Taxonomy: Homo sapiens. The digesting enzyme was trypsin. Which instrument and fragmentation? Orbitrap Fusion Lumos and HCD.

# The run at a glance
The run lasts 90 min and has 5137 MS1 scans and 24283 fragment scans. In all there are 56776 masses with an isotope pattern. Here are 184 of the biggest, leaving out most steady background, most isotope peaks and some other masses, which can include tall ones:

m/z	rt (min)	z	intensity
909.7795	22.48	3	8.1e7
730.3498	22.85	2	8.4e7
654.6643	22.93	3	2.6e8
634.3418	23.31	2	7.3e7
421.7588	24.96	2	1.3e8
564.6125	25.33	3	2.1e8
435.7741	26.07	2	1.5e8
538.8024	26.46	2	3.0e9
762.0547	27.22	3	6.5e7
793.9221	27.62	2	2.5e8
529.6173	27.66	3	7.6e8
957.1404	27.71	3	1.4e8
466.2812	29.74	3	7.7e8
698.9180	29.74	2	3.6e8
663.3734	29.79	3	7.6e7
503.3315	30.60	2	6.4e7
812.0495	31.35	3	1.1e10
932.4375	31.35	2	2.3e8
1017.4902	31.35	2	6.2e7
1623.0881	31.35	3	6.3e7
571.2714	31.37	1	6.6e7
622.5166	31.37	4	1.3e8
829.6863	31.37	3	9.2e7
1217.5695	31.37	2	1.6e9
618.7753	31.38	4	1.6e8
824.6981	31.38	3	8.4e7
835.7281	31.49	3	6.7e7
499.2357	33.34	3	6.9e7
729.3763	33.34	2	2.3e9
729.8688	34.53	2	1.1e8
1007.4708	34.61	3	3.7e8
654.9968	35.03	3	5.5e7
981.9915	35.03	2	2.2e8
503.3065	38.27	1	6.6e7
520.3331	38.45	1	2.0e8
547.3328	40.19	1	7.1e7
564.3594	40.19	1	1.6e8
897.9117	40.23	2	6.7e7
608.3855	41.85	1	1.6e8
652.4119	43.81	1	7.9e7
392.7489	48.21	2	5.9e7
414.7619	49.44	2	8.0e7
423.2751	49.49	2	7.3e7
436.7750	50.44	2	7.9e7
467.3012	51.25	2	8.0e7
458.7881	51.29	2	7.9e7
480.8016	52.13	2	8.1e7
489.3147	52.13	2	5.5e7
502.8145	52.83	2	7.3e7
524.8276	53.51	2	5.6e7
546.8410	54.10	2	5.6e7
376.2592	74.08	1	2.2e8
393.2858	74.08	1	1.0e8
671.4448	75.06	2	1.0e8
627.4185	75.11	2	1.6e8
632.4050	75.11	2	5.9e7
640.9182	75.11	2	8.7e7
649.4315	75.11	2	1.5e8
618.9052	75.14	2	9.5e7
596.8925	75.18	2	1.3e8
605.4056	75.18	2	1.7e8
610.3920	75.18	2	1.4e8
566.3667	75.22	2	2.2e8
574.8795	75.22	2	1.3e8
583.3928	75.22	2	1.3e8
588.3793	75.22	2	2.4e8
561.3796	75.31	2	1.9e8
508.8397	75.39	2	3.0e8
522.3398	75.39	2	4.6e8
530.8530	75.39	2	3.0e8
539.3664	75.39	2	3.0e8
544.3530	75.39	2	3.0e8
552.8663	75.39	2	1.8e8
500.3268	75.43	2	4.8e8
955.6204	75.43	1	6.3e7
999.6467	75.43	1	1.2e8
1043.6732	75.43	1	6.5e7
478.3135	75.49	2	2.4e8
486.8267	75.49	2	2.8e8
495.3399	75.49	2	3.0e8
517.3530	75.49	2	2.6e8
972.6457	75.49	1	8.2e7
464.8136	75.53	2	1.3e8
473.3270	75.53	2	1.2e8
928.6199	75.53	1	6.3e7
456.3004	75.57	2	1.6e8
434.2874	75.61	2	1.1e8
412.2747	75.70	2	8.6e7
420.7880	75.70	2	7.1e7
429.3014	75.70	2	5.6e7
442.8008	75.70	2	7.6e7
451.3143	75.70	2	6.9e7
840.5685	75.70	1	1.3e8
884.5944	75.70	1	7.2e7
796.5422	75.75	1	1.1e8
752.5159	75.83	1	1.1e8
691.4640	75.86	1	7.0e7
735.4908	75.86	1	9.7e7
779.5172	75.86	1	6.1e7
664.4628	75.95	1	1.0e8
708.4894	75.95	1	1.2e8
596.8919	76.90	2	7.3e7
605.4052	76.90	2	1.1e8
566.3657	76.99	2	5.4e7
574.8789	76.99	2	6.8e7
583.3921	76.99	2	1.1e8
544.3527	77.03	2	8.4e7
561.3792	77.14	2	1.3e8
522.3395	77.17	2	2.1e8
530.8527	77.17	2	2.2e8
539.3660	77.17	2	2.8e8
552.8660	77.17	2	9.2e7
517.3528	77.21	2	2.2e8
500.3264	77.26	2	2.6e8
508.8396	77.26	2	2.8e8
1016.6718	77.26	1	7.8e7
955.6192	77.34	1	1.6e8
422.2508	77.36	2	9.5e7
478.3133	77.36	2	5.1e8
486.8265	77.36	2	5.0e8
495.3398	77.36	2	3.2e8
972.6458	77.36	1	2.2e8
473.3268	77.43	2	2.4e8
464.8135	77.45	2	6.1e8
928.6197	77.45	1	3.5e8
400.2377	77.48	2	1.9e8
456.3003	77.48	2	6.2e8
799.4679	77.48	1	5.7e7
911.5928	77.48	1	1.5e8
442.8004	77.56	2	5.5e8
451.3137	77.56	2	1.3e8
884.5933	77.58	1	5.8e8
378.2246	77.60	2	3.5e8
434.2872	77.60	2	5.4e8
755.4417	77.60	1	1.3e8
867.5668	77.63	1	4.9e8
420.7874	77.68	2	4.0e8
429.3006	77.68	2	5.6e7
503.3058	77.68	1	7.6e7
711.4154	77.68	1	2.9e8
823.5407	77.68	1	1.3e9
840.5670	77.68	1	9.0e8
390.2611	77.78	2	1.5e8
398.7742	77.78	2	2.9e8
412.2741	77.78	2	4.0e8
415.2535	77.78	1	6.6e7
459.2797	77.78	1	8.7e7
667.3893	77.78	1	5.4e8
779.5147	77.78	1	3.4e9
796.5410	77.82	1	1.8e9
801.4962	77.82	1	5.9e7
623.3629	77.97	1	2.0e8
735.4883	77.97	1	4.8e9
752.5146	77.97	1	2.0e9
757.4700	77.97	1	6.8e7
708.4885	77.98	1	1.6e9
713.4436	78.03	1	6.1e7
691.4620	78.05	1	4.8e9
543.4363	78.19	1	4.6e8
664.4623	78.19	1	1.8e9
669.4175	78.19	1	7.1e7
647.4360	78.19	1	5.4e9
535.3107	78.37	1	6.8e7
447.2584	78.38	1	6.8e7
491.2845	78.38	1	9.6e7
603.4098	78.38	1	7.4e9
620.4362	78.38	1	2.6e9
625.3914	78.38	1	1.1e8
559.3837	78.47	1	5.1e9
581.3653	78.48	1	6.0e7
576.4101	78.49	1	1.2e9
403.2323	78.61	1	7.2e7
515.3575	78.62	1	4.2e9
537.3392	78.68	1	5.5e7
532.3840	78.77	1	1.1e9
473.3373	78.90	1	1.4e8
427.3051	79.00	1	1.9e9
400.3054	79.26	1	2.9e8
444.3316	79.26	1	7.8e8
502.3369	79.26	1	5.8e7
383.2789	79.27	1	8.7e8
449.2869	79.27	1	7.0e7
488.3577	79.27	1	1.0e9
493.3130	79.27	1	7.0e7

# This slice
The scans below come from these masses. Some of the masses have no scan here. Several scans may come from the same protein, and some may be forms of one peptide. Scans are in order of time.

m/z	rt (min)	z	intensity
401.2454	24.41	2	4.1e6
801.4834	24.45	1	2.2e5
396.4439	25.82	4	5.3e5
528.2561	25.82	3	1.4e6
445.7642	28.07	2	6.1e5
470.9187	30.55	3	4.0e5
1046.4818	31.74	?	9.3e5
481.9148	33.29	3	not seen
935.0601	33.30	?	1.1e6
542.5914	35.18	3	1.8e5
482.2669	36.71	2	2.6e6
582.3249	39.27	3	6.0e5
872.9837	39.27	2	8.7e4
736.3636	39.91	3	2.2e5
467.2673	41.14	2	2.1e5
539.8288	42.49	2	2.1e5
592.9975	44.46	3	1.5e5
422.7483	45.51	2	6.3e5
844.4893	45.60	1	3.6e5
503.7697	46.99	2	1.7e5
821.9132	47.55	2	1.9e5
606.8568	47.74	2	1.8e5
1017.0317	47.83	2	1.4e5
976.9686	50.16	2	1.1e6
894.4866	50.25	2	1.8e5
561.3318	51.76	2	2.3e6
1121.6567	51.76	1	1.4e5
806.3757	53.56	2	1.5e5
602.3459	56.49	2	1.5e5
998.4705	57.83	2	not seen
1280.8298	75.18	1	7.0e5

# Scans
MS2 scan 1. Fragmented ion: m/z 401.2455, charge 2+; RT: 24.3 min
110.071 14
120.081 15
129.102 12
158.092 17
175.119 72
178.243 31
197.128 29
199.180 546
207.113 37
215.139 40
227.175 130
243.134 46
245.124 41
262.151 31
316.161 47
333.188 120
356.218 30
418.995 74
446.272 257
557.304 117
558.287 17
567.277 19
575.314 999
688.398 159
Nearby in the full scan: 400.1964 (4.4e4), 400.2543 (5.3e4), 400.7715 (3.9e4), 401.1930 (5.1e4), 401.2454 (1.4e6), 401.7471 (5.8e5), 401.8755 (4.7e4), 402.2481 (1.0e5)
Peptide matches:
1) LIEIASR - 99%
Fragment annotation:
158.092,y1-NH3
175.119,y1
199.180,a2
215.139,internal IE-CO
227.175,b2
243.134,internal IE
245.124,y2-NH3
262.151,y2
316.161,y3-NH3
333.188,y3
356.218,b3
446.272,y4
557.304,y5-H2O
558.287,y5-NH3
575.314,y5
688.398,y6

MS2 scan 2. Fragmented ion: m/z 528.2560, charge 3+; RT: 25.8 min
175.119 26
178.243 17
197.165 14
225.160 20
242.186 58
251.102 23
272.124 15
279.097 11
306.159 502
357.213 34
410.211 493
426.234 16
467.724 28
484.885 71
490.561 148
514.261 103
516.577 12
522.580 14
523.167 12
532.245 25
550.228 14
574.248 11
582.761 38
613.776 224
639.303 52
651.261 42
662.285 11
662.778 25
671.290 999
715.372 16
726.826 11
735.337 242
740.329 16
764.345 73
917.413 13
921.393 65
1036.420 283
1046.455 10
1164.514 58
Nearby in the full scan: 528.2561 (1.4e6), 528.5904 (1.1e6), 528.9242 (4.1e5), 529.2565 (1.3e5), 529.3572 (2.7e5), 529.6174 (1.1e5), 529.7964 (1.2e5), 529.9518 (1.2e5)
Peptide matches:
1) LKDYEDLREDMR - 99%
Fragment annotation:
175.119,y1
225.160,b2-NH3
242.186,b2
251.102,internal DY-CO
279.097,internal DY
306.159,y2
357.213,b3
410.211,y6^2+
467.724,y7^2+
490.561,y11^3+
514.261,internal EDLR
522.580,precursor-NH3^3+
523.167,internal DYED
532.245,y8^2+
550.228,y4
613.776,y9^2+
639.303,b10^2+
662.285,y10-H2O^2+
662.778,y10-NH3^2+
671.290,y10^2+
726.826,y11-NH3^2+
735.337,y11^2+
764.345,b6
917.413,y7-NH3
1046.455,y8-NH3

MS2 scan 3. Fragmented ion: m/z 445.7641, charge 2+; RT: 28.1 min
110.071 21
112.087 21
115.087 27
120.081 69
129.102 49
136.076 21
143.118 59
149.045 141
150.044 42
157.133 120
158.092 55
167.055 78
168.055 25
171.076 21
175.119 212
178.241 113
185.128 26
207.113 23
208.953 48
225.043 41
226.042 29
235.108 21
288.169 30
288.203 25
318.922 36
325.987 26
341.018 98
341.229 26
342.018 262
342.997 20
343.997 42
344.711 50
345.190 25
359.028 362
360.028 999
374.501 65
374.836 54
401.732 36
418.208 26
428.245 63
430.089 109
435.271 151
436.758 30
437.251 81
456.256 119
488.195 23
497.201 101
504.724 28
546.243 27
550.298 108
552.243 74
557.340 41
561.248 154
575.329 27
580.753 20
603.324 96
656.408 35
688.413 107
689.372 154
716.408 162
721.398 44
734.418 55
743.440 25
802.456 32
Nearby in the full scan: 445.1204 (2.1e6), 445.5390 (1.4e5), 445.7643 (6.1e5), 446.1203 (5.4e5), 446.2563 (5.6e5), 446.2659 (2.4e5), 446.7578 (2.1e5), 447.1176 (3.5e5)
Peptide matches:
1) ALRDFLR - 98%
Fragment annotation:
112.087,imm. R-NH3
120.081,imm. F
157.133,a2
158.092,y1-NH3
175.119,y1
185.128,b2
288.203,y2
341.229,b3
345.190,y5-NH3^2+
401.732,y6-NH3^2+
435.271,y3
436.758,precursor-H2O^2+
437.251,precursor-NH3^2+
456.256,b4
550.298,y4
575.329,a5
603.324,b5
688.413,a6
689.372,y5-NH3
716.408,b6
802.456,y6-NH3

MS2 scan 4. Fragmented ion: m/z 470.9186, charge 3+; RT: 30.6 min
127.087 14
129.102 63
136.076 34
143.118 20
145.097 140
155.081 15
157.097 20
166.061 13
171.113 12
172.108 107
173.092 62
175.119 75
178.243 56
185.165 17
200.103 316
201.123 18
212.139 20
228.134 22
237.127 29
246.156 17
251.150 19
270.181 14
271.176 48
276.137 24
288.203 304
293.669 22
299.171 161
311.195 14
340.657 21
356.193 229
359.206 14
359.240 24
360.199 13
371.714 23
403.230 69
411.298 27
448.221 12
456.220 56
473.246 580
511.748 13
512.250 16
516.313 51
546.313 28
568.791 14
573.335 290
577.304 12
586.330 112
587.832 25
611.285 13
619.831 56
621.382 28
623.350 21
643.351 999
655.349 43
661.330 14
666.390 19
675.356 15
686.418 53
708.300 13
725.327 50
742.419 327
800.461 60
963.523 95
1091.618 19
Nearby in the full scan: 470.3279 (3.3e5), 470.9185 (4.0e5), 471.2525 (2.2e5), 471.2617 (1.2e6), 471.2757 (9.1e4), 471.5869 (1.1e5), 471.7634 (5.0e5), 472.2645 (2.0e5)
Peptide matches:
1) TAM[Oxidation]KYNLGLDLR - 99%
Fragment annotation:
136.076,imm. Y
145.097,a2
155.081,b2-H2O
173.092,b2
175.119,y1
271.176,y2-NH3
288.203,y2
403.230,y3
448.221,b4
516.313,y4
546.313,y9^2+
573.335,y5
587.832,y10-CH4SO^2+
611.285,b5
619.831,y10^2+
623.350,y11-CH4SO^2+
655.349,y11^2+
661.330,b6-CH4SO
686.418,y6
708.300,b6-NH3
725.327,b6
800.461,y7
963.523,y8
1091.618,y9

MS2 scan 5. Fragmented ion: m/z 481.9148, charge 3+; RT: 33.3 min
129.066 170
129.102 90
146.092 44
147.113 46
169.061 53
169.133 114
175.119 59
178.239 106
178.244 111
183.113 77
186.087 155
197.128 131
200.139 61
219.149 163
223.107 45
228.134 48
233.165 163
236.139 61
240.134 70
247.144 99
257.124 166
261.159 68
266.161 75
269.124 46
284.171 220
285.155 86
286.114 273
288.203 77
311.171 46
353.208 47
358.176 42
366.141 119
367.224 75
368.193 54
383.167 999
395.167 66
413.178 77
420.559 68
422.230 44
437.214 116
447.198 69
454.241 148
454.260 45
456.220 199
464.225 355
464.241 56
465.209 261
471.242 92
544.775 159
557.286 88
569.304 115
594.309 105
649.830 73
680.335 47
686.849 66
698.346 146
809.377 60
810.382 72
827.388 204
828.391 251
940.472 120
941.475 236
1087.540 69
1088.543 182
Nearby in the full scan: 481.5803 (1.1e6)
Peptide matches:
1) ANAVNVR[Label:13C(6)15N(4)]HDQSGR[Label:13C(6)15N(4)] - 60%
2) something unlisted - 40%
Fragment annotation:
169.061,b2-NH3
186.087,b2
257.124,b3
311.171,y3-H2O
544.775,y9^2+
569.304,b6
594.309,y10^2+
686.849,y12^2+
1088.543,y9

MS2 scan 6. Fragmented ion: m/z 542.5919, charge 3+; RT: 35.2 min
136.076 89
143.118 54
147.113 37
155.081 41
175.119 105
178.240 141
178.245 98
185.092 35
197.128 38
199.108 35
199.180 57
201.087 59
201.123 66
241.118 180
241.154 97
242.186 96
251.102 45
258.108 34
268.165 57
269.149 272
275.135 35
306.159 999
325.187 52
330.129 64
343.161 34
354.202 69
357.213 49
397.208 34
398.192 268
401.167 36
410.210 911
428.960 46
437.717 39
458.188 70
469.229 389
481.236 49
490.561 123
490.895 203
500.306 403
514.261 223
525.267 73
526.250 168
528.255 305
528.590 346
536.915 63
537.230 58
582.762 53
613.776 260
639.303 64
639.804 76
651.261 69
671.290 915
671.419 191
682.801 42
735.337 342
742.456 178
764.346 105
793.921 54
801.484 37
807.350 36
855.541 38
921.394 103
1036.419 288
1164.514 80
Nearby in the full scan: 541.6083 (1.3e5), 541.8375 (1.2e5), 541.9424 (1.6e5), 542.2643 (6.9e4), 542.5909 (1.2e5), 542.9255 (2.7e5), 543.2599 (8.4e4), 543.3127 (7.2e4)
Against scan 2, the neutral mass is about 43.01 Da heavier. Recurring here: scan 2's y1, y2, y6^2+, y9^2+, y10^2+, y11^2+ and y11^3+. Shifted by that mass: that scan's b6 to 807.350.
Peptide matches:
1) [Carbamyl]-LKDYEDLREDMR - 75%
2) something unlisted - 25%
Fragment annotation:
136.076,imm. Y
175.119,y1
268.165,b2-NH3
306.159,y2
410.210,y6^2+
490.561,y11^3+
490.895,y11^3+ iso1
514.261,internal EDLR
536.915,precursor-NH3^3+
613.776,y9^2+
671.290,y10^2+
735.337,y11^2+
807.350,b6

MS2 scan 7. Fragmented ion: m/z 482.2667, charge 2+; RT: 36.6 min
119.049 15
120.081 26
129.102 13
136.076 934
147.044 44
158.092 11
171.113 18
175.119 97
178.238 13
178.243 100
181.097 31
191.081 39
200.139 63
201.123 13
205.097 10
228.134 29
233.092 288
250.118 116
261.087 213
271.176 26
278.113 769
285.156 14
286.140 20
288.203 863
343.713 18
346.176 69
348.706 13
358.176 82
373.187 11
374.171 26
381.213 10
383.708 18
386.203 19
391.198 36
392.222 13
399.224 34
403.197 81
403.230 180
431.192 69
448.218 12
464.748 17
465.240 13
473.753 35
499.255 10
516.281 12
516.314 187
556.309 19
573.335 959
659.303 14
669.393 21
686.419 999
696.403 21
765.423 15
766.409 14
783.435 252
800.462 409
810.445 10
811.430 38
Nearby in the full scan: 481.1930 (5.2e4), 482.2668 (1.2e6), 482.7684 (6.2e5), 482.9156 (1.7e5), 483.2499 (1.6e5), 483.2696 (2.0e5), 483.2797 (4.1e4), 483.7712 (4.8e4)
Against scan 4, this peptide measures about 447.22 Da lighter. Recurring here: that scan's y1, y2, y3, y4, y5, y6 and y7. Moved by the same mass: that scan's b6 to 278.113 (b2 here).
Peptide matches:
1) YNLGLDLR - 99%
Fragment annotation:
136.076,imm. Y
158.092,y1-NH3
171.113,internal LG
175.119,y1
200.139,internal NL-CO
228.134,internal NL
250.118,a2
261.087,b2-NH3
271.176,y2-NH3
278.113,b2
285.156,internal NLG
286.140,internal GLD
288.203,y2
343.713,y6^2+
373.187,b3-H2O
374.171,b3-NH3
386.203,y3-NH3
391.198,b3
392.222,y7-NH3^2+
399.224,internal LGLD
403.230,y3
431.192,b4-NH3
448.218,b4
473.753,precursor-NH3^2+
516.314,y4
556.309,y5-NH3
573.335,y5
659.303,b6-NH3
669.393,y6-NH3
686.419,y6
783.435,y7-NH3
800.462,y7

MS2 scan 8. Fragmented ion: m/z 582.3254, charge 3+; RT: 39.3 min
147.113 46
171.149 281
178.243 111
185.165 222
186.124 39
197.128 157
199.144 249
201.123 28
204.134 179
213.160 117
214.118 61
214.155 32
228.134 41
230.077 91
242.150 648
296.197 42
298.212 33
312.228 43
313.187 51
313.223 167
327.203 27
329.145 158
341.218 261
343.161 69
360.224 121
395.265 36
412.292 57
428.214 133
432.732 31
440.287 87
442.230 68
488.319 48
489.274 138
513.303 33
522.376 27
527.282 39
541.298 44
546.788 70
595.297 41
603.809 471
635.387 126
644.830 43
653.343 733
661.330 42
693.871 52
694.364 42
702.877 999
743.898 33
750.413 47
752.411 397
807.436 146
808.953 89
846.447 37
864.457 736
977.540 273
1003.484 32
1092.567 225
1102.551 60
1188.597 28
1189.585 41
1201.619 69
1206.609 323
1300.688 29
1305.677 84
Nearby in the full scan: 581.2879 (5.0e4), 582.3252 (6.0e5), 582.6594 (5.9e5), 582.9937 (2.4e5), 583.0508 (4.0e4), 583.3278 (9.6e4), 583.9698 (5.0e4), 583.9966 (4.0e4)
Peptide matches:
1) GALVVVNDLGGDFKGVGK - 99%
Fragment annotation:
147.113,y1
171.149,internal VV-CO
185.165,internal LV-CO
186.124,y2-H2O
199.144,internal VV
204.134,y2
213.160,internal LV
214.118,internal VN
214.155,a3
228.134,internal LGG
230.077,internal ND
242.150,b3
298.212,internal VVV
312.228,internal LVV
313.187,internal VVN
313.223,a4
329.145,internal VND
341.218,b4
343.161,internal NDL
360.224,y4
412.292,a5
428.214,internal VVND
432.732,y9^2+
440.287,b5
442.230,internal VNDL
488.319,y5
489.274,y10^2+
546.788,y11^2+
595.297,y12-NH3^2+
603.809,y12^2+
635.387,y6
644.830,y13-NH3^2+
653.343,y13^2+
693.871,y14-H2O^2+
694.364,y14-NH3^2+
702.877,y14^2+
743.898,y15-NH3^2+
750.413,y7
752.411,y15^2+
807.436,y8
808.953,y16^2+
846.447,y9-H2O
864.457,y9
977.540,y10
1092.567,y11
1188.597,y12-H2O
1189.585,y12-NH3
1206.609,y12
1305.677,y13

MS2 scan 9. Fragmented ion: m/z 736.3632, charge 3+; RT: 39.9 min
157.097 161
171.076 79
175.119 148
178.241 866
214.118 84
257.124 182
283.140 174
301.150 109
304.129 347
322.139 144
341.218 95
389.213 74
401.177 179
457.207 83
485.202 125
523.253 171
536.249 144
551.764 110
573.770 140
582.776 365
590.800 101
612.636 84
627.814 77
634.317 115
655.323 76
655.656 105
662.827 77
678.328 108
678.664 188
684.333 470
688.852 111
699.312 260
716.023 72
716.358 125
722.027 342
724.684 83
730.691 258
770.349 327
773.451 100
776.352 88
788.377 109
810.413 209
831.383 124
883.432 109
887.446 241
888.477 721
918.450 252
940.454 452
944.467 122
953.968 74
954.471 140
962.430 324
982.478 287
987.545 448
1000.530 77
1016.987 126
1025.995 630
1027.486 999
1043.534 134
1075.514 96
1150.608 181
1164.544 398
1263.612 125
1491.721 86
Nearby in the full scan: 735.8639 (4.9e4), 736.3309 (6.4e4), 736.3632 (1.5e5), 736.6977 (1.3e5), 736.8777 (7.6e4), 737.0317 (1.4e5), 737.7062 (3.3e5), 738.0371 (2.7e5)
Peptide matches:
1) [Carbamyl]-ISGASEKDIVHSGLAYTMER - 85%
2) something unlisted - 15%
Fragment annotation:
157.097,b1
175.119,y1
283.140,b3-H2O
301.150,b3
536.249,y4
573.770,y10-H2O^2+
582.776,y10^2+
590.800,b11^2+
634.317,b12^2+
655.323,y18^3+
655.656,y18^3+ iso1
662.827,b13^2+
684.333,y19^3+
688.852,y12^2+
699.312,y5
716.358,b7
730.691,precursor-NH3^3+
770.349,y6
810.413,y14^2+
831.383,b8
883.432,y7
918.450,y16^2+
940.454,y8
944.467,b9
953.968,y17^2+
954.471,y17^2+ iso1
982.478,y18^2+
1016.987,b19^2+
1025.995,y19^2+
1027.486,y9
1043.534,b10
1164.544,y10
1263.612,y11
1491.721,y13

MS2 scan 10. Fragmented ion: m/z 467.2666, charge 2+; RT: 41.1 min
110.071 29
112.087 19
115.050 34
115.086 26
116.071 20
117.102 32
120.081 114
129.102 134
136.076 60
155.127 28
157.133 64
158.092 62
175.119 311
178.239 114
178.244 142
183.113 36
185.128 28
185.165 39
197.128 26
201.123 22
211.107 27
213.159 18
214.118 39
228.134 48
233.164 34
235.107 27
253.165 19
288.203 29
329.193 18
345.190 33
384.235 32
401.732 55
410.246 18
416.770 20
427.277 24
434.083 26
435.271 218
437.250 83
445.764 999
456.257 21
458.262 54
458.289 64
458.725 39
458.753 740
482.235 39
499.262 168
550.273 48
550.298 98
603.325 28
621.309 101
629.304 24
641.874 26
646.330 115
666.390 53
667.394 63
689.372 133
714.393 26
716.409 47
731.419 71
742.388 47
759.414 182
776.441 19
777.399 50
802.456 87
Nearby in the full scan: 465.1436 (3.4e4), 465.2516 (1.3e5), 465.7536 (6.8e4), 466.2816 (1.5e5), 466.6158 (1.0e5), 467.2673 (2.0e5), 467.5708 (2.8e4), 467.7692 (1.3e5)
Compared with scan 3, the neutral mass is about 43.00 Da heavier. The peaks in common include scan 3's y1, y2, y3 and y4. Shifted by that mass: that scan's b2 to 228.134, b3 to 384.235, b4 to 499.262, b5 to 646.330, b6 to 759.414.
Peptide matches:
1) [Carbamyl]-ALRDFLR - 85%
2) something unlisted - 15%
Fragment annotation:
112.087,imm. R-NH3
115.050,b1
120.081,imm. F
158.092,y1-NH3
175.119,y1
228.134,b2
288.203,y2
345.190,y5-NH3^2+
384.235,b3
401.732,y6-NH3^2+
410.246,y6^2+
435.271,y3
458.262,precursor-H2O^2+
458.753,precursor-NH3^2+
482.235,b4-NH3
499.262,b4
550.298,y4
629.304,b5-NH3
646.330,b5
689.372,y5-NH3
731.419,a6
742.388,b6-NH3
759.414,b6
802.456,y6-NH3

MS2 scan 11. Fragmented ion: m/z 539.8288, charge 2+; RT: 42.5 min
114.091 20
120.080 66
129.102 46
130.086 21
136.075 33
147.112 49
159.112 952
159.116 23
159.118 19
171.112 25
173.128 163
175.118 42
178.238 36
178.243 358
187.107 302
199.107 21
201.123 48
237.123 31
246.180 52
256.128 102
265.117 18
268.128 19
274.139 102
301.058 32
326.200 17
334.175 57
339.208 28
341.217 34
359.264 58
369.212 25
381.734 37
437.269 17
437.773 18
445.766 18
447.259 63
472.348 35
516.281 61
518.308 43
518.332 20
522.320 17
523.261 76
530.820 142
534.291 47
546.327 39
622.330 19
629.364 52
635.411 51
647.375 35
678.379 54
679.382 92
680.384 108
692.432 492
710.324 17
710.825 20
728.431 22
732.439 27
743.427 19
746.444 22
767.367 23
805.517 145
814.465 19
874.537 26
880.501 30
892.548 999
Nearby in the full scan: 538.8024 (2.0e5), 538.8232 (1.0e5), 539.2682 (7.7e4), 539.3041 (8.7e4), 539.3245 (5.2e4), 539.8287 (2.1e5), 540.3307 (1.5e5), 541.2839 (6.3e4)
Peptide matches:
1) SVSIGYLLVK - 99%
Fragment annotation:
129.102,y1-H2O
130.086,y1-NH3
136.075,imm. Y
147.112,y1
159.112,a2
171.112,internal IG
173.128,internal SI-CO
187.107,b2
201.123,internal SI
246.180,y2
256.128,b3-H2O
274.139,b3
334.175,internal IGY
359.264,y3
369.212,b4-H2O
437.773,y8-H2O^2+
447.259,internal IGYL
472.348,y4
530.820,precursor-H2O^2+
635.411,y5
692.432,y6
805.517,y7
874.537,y8-H2O
892.548,y8

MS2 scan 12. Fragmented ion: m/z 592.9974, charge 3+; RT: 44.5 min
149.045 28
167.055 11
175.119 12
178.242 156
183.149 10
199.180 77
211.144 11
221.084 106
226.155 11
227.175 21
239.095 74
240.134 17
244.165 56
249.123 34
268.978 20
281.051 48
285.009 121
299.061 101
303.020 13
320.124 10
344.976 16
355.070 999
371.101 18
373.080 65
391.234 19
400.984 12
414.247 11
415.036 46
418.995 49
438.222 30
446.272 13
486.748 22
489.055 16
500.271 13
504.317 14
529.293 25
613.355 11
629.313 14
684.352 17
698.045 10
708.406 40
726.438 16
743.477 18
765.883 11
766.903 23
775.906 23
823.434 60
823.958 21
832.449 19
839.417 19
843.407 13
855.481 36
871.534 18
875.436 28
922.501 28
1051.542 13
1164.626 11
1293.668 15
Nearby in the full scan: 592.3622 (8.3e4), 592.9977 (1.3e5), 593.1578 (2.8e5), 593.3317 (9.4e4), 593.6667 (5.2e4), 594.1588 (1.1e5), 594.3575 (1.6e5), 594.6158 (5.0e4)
Peptide matches:
1) IIEKEIEVDGFLFPK - 99%
Fragment annotation:
199.180,a2
226.155,y2-H2O
227.175,b2
244.165,y2
391.234,y3
504.317,y4
613.355,b5
708.406,y6
726.438,b6
766.903,y13-H2O^2+
775.906,y13^2+
823.434,y7
832.449,y14^2+
855.481,b7
922.501,y8
1051.542,y9
1164.626,y10
1293.668,y11

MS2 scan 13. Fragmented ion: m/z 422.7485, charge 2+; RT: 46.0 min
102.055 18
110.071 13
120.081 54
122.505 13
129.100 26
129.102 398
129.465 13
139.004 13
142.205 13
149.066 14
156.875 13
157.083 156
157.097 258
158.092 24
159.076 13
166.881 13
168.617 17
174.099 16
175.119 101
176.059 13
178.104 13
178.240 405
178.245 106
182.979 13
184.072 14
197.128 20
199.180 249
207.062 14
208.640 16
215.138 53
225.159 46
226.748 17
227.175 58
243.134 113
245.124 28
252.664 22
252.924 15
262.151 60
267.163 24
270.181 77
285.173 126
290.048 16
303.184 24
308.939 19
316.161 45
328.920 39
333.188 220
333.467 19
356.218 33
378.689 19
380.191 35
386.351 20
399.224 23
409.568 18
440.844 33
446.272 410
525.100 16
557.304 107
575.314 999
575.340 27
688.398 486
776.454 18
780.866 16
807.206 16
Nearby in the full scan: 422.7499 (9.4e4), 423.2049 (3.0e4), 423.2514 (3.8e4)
Against scan 1, the neutral mass is about 43.01 Da heavier. Shared peaks include that scan's y1, y2, y3, y4, y5 and y6. Moved by the same mass: scan 1's b2 to 270.181, b3 to 399.224.
Peptide matches:
1) [Carbamyl]-LIEIASR - 90%
Fragment annotation:
102.055,imm. E
129.102,a1
157.097,b1
158.092,y1-NH3
159.076,internal AS
175.119,y1
215.138,internal IE-CO
243.134,internal IE
245.124,y2-NH3
262.151,y2
270.181,b2
316.161,y3-NH3
333.188,y3
356.218,internal IEI
399.224,b3
446.272,y4
557.304,y5-H2O
575.314,y5
688.398,y6

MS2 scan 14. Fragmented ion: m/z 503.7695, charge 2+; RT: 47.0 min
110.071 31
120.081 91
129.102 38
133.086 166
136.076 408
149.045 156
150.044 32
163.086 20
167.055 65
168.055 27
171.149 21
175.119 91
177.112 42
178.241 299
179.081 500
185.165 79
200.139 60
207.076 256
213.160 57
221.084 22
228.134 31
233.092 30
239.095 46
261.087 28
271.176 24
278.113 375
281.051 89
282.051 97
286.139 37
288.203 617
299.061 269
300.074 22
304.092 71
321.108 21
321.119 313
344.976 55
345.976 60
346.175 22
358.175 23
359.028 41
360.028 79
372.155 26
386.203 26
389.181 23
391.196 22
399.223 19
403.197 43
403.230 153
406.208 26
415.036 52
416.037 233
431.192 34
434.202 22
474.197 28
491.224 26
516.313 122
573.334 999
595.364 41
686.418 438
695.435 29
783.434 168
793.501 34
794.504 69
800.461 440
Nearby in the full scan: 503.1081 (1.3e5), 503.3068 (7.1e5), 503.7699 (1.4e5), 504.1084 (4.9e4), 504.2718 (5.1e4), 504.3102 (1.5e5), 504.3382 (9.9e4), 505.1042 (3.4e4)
Relative to scan 7, the neutral mass is about 43.01 Da heavier. Shared peaks include scan 7's y1, y2, y3, y4, y5, y6 and y7. Shifted by that mass: scan 7's b2 to 321.119, b3 to 434.202, b4 to 491.224.
Peptide matches:
1) [Carbamyl]-YNLGLDLR - 90%
Fragment annotation:
136.076,imm. Y
175.119,y1
179.081,a1
200.139,internal NL-CO
207.076,b1
228.134,internal NL
271.176,y2-NH3
286.139,internal GLD
288.203,y2
304.092,b2-NH3
321.119,b2
386.203,y3-NH3
399.223,internal LGLD
403.230,y3
406.208,a3
434.202,b3
474.197,b4-NH3
491.224,b4
516.313,y4
573.334,y5
686.418,y6
783.434,y7-NH3
800.461,y7

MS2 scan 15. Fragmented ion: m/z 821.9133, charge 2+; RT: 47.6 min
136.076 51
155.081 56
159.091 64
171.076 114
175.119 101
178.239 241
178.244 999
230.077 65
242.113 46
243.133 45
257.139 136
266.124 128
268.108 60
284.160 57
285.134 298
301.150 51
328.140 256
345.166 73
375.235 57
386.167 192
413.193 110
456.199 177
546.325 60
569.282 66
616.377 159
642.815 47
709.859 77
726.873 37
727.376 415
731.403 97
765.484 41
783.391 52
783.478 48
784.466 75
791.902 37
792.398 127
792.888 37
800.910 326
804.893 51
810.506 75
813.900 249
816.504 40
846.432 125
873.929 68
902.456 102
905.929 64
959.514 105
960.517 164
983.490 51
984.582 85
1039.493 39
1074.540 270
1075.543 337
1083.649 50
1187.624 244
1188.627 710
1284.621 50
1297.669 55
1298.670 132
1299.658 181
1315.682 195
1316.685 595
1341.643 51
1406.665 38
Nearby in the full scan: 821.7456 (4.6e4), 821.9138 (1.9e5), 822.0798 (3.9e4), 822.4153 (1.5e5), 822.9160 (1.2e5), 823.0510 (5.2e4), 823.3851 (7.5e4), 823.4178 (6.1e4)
Peptide matches:
1) [Carbamyl]-FHQLDIDDLQSIR - 85%
2) something unlisted - 15%
Fragment annotation:
175.119,y1
328.140,b2
375.235,y3
456.199,b3
569.282,b4
616.377,y5
726.873,y12^2+
731.403,y6
846.432,y7
959.514,y8
1074.540,y9
1075.543,y9 iso1
1187.624,y10
1297.669,y11-H2O
1315.682,y11

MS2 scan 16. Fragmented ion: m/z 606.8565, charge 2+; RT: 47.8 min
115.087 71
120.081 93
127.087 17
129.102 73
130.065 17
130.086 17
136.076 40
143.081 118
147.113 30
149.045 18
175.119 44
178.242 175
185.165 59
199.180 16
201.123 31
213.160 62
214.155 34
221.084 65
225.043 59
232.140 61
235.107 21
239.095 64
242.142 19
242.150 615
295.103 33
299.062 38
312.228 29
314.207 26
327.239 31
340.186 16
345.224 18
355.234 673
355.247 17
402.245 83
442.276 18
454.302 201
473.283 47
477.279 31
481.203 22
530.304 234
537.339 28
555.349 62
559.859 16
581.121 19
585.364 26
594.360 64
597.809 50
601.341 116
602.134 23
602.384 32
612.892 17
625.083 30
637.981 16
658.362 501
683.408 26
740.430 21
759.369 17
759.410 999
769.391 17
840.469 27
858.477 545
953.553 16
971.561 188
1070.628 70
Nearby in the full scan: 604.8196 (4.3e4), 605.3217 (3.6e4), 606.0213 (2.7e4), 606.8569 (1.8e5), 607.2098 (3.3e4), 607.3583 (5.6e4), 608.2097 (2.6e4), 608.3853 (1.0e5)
Peptide matches:
1) [Carbamyl]-VVLVTGAGAGLGR - 90%
Fragment annotation:
115.087,a1
143.081,b1
175.119,y1
185.165,internal VL-CO
201.123,internal VT
213.160,internal VL
214.155,a2
232.140,y2
242.150,b2
312.228,internal VLV
314.207,internal LVT
327.239,a3
345.224,y3
355.234,b3
402.245,y4
454.302,b4
473.283,y5
477.279,y11-H2O^2+
530.304,y6
537.339,b5-H2O
555.349,b5
594.360,b6-H2O
601.341,y7
658.362,y8
683.408,b7
740.430,b8
759.410,y9
840.469,y10-H2O
858.477,y10
953.553,y11-H2O
971.561,y11
1070.628,y12

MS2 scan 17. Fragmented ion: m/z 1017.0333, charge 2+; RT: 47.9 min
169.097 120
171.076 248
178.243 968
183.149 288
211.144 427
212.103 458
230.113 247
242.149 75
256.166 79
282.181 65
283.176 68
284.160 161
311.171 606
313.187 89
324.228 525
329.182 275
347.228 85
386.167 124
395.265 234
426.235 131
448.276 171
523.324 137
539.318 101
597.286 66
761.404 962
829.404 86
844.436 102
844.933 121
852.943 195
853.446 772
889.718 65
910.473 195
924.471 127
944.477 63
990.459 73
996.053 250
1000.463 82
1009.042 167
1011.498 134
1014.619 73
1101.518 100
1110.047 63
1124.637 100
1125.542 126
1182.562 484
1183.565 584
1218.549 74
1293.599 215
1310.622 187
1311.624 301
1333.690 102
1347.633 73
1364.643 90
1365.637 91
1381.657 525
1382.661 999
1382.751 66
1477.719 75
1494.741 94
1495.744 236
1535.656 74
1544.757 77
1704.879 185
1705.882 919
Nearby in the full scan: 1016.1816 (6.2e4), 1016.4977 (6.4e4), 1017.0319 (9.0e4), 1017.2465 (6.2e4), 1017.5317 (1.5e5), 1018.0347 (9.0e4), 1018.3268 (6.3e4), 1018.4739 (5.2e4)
Peptide matches:
1) [Carbamyl]-VSVPLIAQGNSYPSETTVK - 85%
2) something unlisted - 15%
Fragment annotation:
212.103,b2-H2O
230.113,b2
284.160,internal SVP
311.171,b3-H2O
313.187,internal IAQ
324.228,internal PLI
329.182,b3
347.228,y3
395.265,internal PLIA
426.235,b4
448.276,y4
523.324,internal PLIAQ
539.318,b5
761.404,y7
844.436,y16-NH3^2+
844.933,y16-NH3^2+ iso1
852.943,y16^2+
924.471,y8
1011.498,y9
1125.542,y10
1182.562,y11
1183.565,y11 iso1
1293.599,y12-NH3
1310.622,y12
1364.643,y13-NH3
1365.637,y13-NH3 iso1
1381.657,y13
1477.719,y14-NH3
1494.741,y14
1704.879,y16

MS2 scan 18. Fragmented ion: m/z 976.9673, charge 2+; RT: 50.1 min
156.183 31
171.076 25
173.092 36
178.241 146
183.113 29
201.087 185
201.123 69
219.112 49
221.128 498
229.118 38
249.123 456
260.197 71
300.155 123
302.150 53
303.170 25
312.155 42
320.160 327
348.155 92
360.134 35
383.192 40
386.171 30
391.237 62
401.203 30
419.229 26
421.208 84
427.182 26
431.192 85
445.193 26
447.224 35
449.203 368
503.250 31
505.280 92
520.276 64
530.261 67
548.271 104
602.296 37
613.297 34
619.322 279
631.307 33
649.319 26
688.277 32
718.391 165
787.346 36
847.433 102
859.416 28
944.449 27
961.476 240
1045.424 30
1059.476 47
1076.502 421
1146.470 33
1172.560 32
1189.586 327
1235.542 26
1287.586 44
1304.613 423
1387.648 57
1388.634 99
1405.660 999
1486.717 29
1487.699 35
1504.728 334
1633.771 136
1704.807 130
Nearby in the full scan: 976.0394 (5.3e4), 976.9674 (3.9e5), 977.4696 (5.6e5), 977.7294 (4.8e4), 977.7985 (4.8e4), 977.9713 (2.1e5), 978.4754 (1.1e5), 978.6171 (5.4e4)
Peptide matches:
1) TFAEVTDLDNEVNNMLK - 99%
Fragment annotation:
173.092,internal AE-CO
183.113,internal VT-H2O
201.087,internal AE
201.123,internal VT
219.112,internal FA
221.128,a2
229.118,internal EV
249.123,b2
260.197,y2
300.155,internal AEV
302.150,b3-H2O
320.160,b3
348.155,internal FAE
360.134,internal NNM
391.237,y3
401.203,internal AEVT
421.208,a4
431.192,b4-H2O
445.193,internal EVTD
447.224,internal FAEV
449.203,b4
505.280,y4
520.276,a5
530.261,b5-H2O
548.271,b5
602.296,y5-NH3
619.322,y5
631.307,b6-H2O
649.319,b6
718.391,y6
847.433,y7
859.416,b8-H2O
944.449,y8-NH3
961.476,y8
1059.476,y9-NH3
1076.502,y9
1172.560,y10-NH3
1189.586,y10
1235.542,b11
1287.586,y11-NH3
1304.613,y11
1387.648,y12-H2O
1388.634,y12-NH3
1405.660,y12
1486.717,y13-H2O
1487.699,y13-NH3
1504.728,y13
1633.771,y14
1704.807,y15

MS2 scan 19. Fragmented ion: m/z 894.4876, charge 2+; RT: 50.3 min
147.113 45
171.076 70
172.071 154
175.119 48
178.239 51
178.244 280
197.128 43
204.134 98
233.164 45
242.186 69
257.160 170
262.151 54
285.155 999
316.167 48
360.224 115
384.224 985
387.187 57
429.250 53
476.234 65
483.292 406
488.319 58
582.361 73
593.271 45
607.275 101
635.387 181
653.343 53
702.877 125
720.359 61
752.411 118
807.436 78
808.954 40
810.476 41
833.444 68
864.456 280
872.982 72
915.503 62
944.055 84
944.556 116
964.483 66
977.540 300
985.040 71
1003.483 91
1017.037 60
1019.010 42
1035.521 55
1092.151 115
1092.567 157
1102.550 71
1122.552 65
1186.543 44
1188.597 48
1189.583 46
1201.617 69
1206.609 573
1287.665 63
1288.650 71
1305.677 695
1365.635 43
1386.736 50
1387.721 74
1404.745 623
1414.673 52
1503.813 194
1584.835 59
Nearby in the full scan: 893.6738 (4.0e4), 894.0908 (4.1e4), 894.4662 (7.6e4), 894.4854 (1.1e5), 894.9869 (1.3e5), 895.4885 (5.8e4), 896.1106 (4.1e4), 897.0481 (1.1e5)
Compared with scan 8, the neutral mass is about 43.01 Da heavier. Recurring here: scan 8's y10, y11, y12, y13, y13^2+, y14^2+, y15^2+ and y16^2+. Shifted by that mass: scan 8's b3 to 285.155, b4 to 384.224, b5 to 483.292.
Peptide matches:
1) [Carbamyl]-GALVVVNDLGGDFKGVGK - 90%
Fragment annotation:
147.113,y1
172.071,b2
204.134,y2
257.160,a3
285.155,b3
360.224,y4
384.224,b4
483.292,b5
488.319,y5
582.361,b6
635.387,y6
653.343,y13^2+
702.877,y14^2+
752.411,y15^2+
807.436,y8
808.954,y16^2+
864.456,y9
977.540,y10
1092.567,y11
1188.597,y12-H2O
1189.583,y12-NH3
1206.609,y12
1287.665,y13-H2O
1288.650,y13-NH3
1305.677,y13
1386.736,y14-H2O
1387.721,y14-NH3
1404.745,y14
1503.813,y15
1584.835,b16

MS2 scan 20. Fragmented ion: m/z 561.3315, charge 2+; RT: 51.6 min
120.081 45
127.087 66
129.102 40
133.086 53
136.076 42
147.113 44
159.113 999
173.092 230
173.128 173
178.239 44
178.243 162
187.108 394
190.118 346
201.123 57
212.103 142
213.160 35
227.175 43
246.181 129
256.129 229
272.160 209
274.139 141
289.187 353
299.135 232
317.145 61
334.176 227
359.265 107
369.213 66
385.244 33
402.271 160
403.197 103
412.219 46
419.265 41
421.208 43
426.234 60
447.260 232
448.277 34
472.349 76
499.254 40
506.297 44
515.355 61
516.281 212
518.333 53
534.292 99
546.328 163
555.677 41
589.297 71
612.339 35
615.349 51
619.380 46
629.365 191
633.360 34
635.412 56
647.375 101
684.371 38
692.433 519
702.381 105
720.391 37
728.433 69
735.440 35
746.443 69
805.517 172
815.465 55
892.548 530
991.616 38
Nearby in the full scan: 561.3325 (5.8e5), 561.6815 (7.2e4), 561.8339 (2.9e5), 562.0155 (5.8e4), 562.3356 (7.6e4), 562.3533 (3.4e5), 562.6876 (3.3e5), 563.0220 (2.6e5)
Compared with scan 11, this peptide measures about 43.01 Da heavier. The peaks in common include scan 11's y1, y2, y3, y4, y5, y6, y7 and y8. Shifted by that mass: scan 11's b3 to 317.145.
Peptide matches:
1) [Carbamyl]-SVSIGYLLVK - 90%
Fragment annotation:
129.102,y1-H2O
136.076,imm. Y
147.113,y1
212.103,b2-H2O
246.181,y2
299.135,b3-H2O
317.145,b3
334.176,internal IGY
359.265,y3
412.219,b4-H2O
421.208,internal SIGY
447.260,internal IGYL
472.349,y4
635.412,y5
692.433,y6
805.517,y7
892.548,y8
991.616,y9

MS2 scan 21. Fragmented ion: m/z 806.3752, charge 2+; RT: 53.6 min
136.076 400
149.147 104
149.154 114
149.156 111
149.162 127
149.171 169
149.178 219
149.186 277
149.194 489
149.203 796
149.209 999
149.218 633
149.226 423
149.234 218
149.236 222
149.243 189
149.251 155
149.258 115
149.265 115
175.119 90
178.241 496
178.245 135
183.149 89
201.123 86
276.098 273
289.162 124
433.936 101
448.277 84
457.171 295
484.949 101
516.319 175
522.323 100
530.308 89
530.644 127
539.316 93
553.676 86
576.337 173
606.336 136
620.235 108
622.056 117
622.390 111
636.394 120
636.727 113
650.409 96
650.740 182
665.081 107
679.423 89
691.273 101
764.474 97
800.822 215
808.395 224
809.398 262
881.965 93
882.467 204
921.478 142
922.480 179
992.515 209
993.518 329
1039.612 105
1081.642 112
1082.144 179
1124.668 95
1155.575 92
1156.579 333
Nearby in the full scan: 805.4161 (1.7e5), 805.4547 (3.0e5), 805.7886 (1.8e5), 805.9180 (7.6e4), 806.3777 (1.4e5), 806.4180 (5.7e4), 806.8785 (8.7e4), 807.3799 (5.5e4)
Peptide matches:
1) [Carbamyl]-SYYYAISDFAVGGR - 90%
Fragment annotation:
136.076,imm. Y
175.119,y1
276.098,b2-H2O
289.162,y3
457.171,b3
606.336,y6
620.235,b4
691.273,b5
808.395,y8
921.478,y9
992.515,y10
1155.575,y11

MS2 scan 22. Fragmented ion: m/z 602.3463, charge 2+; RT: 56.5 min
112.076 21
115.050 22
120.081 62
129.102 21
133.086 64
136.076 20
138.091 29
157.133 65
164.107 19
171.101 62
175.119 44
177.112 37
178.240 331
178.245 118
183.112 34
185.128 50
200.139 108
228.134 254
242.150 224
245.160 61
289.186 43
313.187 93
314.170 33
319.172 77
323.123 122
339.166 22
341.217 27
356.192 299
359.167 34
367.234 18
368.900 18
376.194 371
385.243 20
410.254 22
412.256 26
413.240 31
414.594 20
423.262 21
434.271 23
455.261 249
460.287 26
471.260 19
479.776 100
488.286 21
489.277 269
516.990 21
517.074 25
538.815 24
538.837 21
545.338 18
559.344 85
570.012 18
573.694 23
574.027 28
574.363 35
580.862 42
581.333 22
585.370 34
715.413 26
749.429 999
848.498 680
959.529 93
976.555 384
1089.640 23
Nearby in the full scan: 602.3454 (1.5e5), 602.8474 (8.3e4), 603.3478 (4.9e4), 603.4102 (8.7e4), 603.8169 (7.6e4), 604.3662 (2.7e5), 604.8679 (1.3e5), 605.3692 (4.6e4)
Peptide matches:
1) LNGAVIKGFER - 85%
2) something unlisted - 15%
Fragment annotation:
120.081,imm. F
175.119,y1
200.139,a2
228.134,b2
339.166,b4-NH3
341.217,internal GAVI
356.192,b4
455.261,b5
479.776,y9-H2O^2+
749.429,y6
848.498,y7
959.529,y9-NH3
976.555,y9

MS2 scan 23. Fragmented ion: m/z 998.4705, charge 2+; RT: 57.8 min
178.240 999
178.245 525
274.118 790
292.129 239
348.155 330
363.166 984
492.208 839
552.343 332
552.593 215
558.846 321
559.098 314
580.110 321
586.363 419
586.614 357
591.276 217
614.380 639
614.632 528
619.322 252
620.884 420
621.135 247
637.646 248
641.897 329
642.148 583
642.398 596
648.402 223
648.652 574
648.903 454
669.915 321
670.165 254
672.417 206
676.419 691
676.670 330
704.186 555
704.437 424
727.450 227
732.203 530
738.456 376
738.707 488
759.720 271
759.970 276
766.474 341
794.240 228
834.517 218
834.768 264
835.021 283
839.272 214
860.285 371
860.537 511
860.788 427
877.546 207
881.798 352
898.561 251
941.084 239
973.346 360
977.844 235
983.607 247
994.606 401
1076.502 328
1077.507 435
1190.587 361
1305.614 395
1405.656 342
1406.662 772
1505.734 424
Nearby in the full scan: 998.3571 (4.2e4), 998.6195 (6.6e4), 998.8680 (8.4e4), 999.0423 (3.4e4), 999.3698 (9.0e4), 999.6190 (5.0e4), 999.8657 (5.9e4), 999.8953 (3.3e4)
Peptide matches:
1) [Carbamyl]-TFAEVTDLDNEVNNMLK - 40%
2) something unlisted - 60%
Fragment annotation:
274.118,b2-H2O
292.129,b2
363.166,b3
492.208,b4
591.276,b5
619.322,y5
1076.502,y9
1077.507,y9 iso1
1405.656,y12

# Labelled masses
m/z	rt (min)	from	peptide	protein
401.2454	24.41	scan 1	LIEIASR	LAMC1 (or a close relative)
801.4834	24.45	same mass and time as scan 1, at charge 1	LIEIASR	LAMC1 (or a close relative)
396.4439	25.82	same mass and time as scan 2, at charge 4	LKDYEDLREDMR	LAMC1
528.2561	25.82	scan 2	LKDYEDLREDMR	LAMC1
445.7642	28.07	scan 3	ALRDFLR	CBR1 (or a close relative)
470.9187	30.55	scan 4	TAM[Oxidation]KYNLGLDLR	GLUD1 (or a close relative)
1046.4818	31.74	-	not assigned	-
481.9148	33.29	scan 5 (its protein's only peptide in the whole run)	ANAVNVR[Label:13C(6)15N(4)]HDQSGR[Label:13C(6)15N(4)] (uncertain)	ATXN7, if the peptide is right (rests on one peptide)
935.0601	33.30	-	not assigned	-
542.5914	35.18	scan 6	[Carbamyl]-LKDYEDLREDMR (uncertain)	LAMC1, if the peptide is right
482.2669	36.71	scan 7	YNLGLDLR	GLUD1 (or a close relative)
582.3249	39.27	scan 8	GALVVVNDLGGDFKGVGK	HSD17B4
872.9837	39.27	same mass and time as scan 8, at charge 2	GALVVVNDLGGDFKGVGK	HSD17B4
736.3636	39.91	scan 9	[Carbamyl]-ISGASEKDIVHSGLAYTMER	GLUD1
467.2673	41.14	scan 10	[Carbamyl]-ALRDFLR	CBR1 (or a close relative)
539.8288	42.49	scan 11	SVSIGYLLVK	COL4A2
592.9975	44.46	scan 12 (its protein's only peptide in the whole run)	IIEKEIEVDGFLFPK	CYP27A1 (rests on one peptide)
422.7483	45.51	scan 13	[Carbamyl]-LIEIASR	LAMC1 (or a close relative)
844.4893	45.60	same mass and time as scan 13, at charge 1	[Carbamyl]-LIEIASR	LAMC1 (or a close relative)
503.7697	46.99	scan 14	[Carbamyl]-YNLGLDLR	GLUD1 (or a close relative)
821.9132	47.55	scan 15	[Carbamyl]-FHQLDIDDLQSIR	CBR1 (or a close relative)
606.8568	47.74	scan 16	[Carbamyl]-VVLVTGAGAGLGR	HSD17B4
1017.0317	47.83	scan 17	[Carbamyl]-VSVPLIAQGNSYPSETTVK	LAMC1
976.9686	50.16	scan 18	TFAEVTDLDNEVNNMLK	LAMC1
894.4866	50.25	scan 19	[Carbamyl]-GALVVVNDLGGDFKGVGK	HSD17B4
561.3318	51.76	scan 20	[Carbamyl]-SVSIGYLLVK	COL4A2
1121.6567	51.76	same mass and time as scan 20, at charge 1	[Carbamyl]-SVSIGYLLVK	COL4A2
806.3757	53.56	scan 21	[Carbamyl]-SYYYAISDFAVGGR	LAMC1
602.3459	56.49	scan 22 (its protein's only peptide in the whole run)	LNGAVIKGFER	ST6GALNAC2 (rests on one peptide)
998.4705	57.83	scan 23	[Carbamyl]-TFAEVTDLDNEVNNMLK (only a guess)	LAMC1, if the peptide is right
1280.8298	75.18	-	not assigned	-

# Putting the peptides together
- Scans 1, 2, 13, 17, 18 and 21: 5 peptides of Laminin subunit gamma-1 (LAMC1, P11047). These scans cover residues 272-285, 604-622, 1144-1150, 1304-1315 and 1450-1466 of its 1609 residues. 1 of the peptides could also come from a close relative. Scans 6 and 23 may belong here too.
- Scans 3, 10 and 15: 2 peptides of Carbonyl reductase [NADPH] 1 (CBR1, P16152). These scans cover residues 59-78 of its 277 residues. Each could also come from a close relative.
- Scans 4, 7, 9 and 14: 3 peptides of Glutamate dehydrogenase 1, mitochondrial (GLUD1, P00367). These scans cover residues 497-516 and 524-535 of its 558 residues. 2 of the peptides could also come from a close relative.
- Scans 8, 16 and 19: 2 peptides of Peroxisomal multifunctional enzyme type 2 (HSD17B4, P51659). These scans cover residues 11-23 and 33-50 of its 736 residues.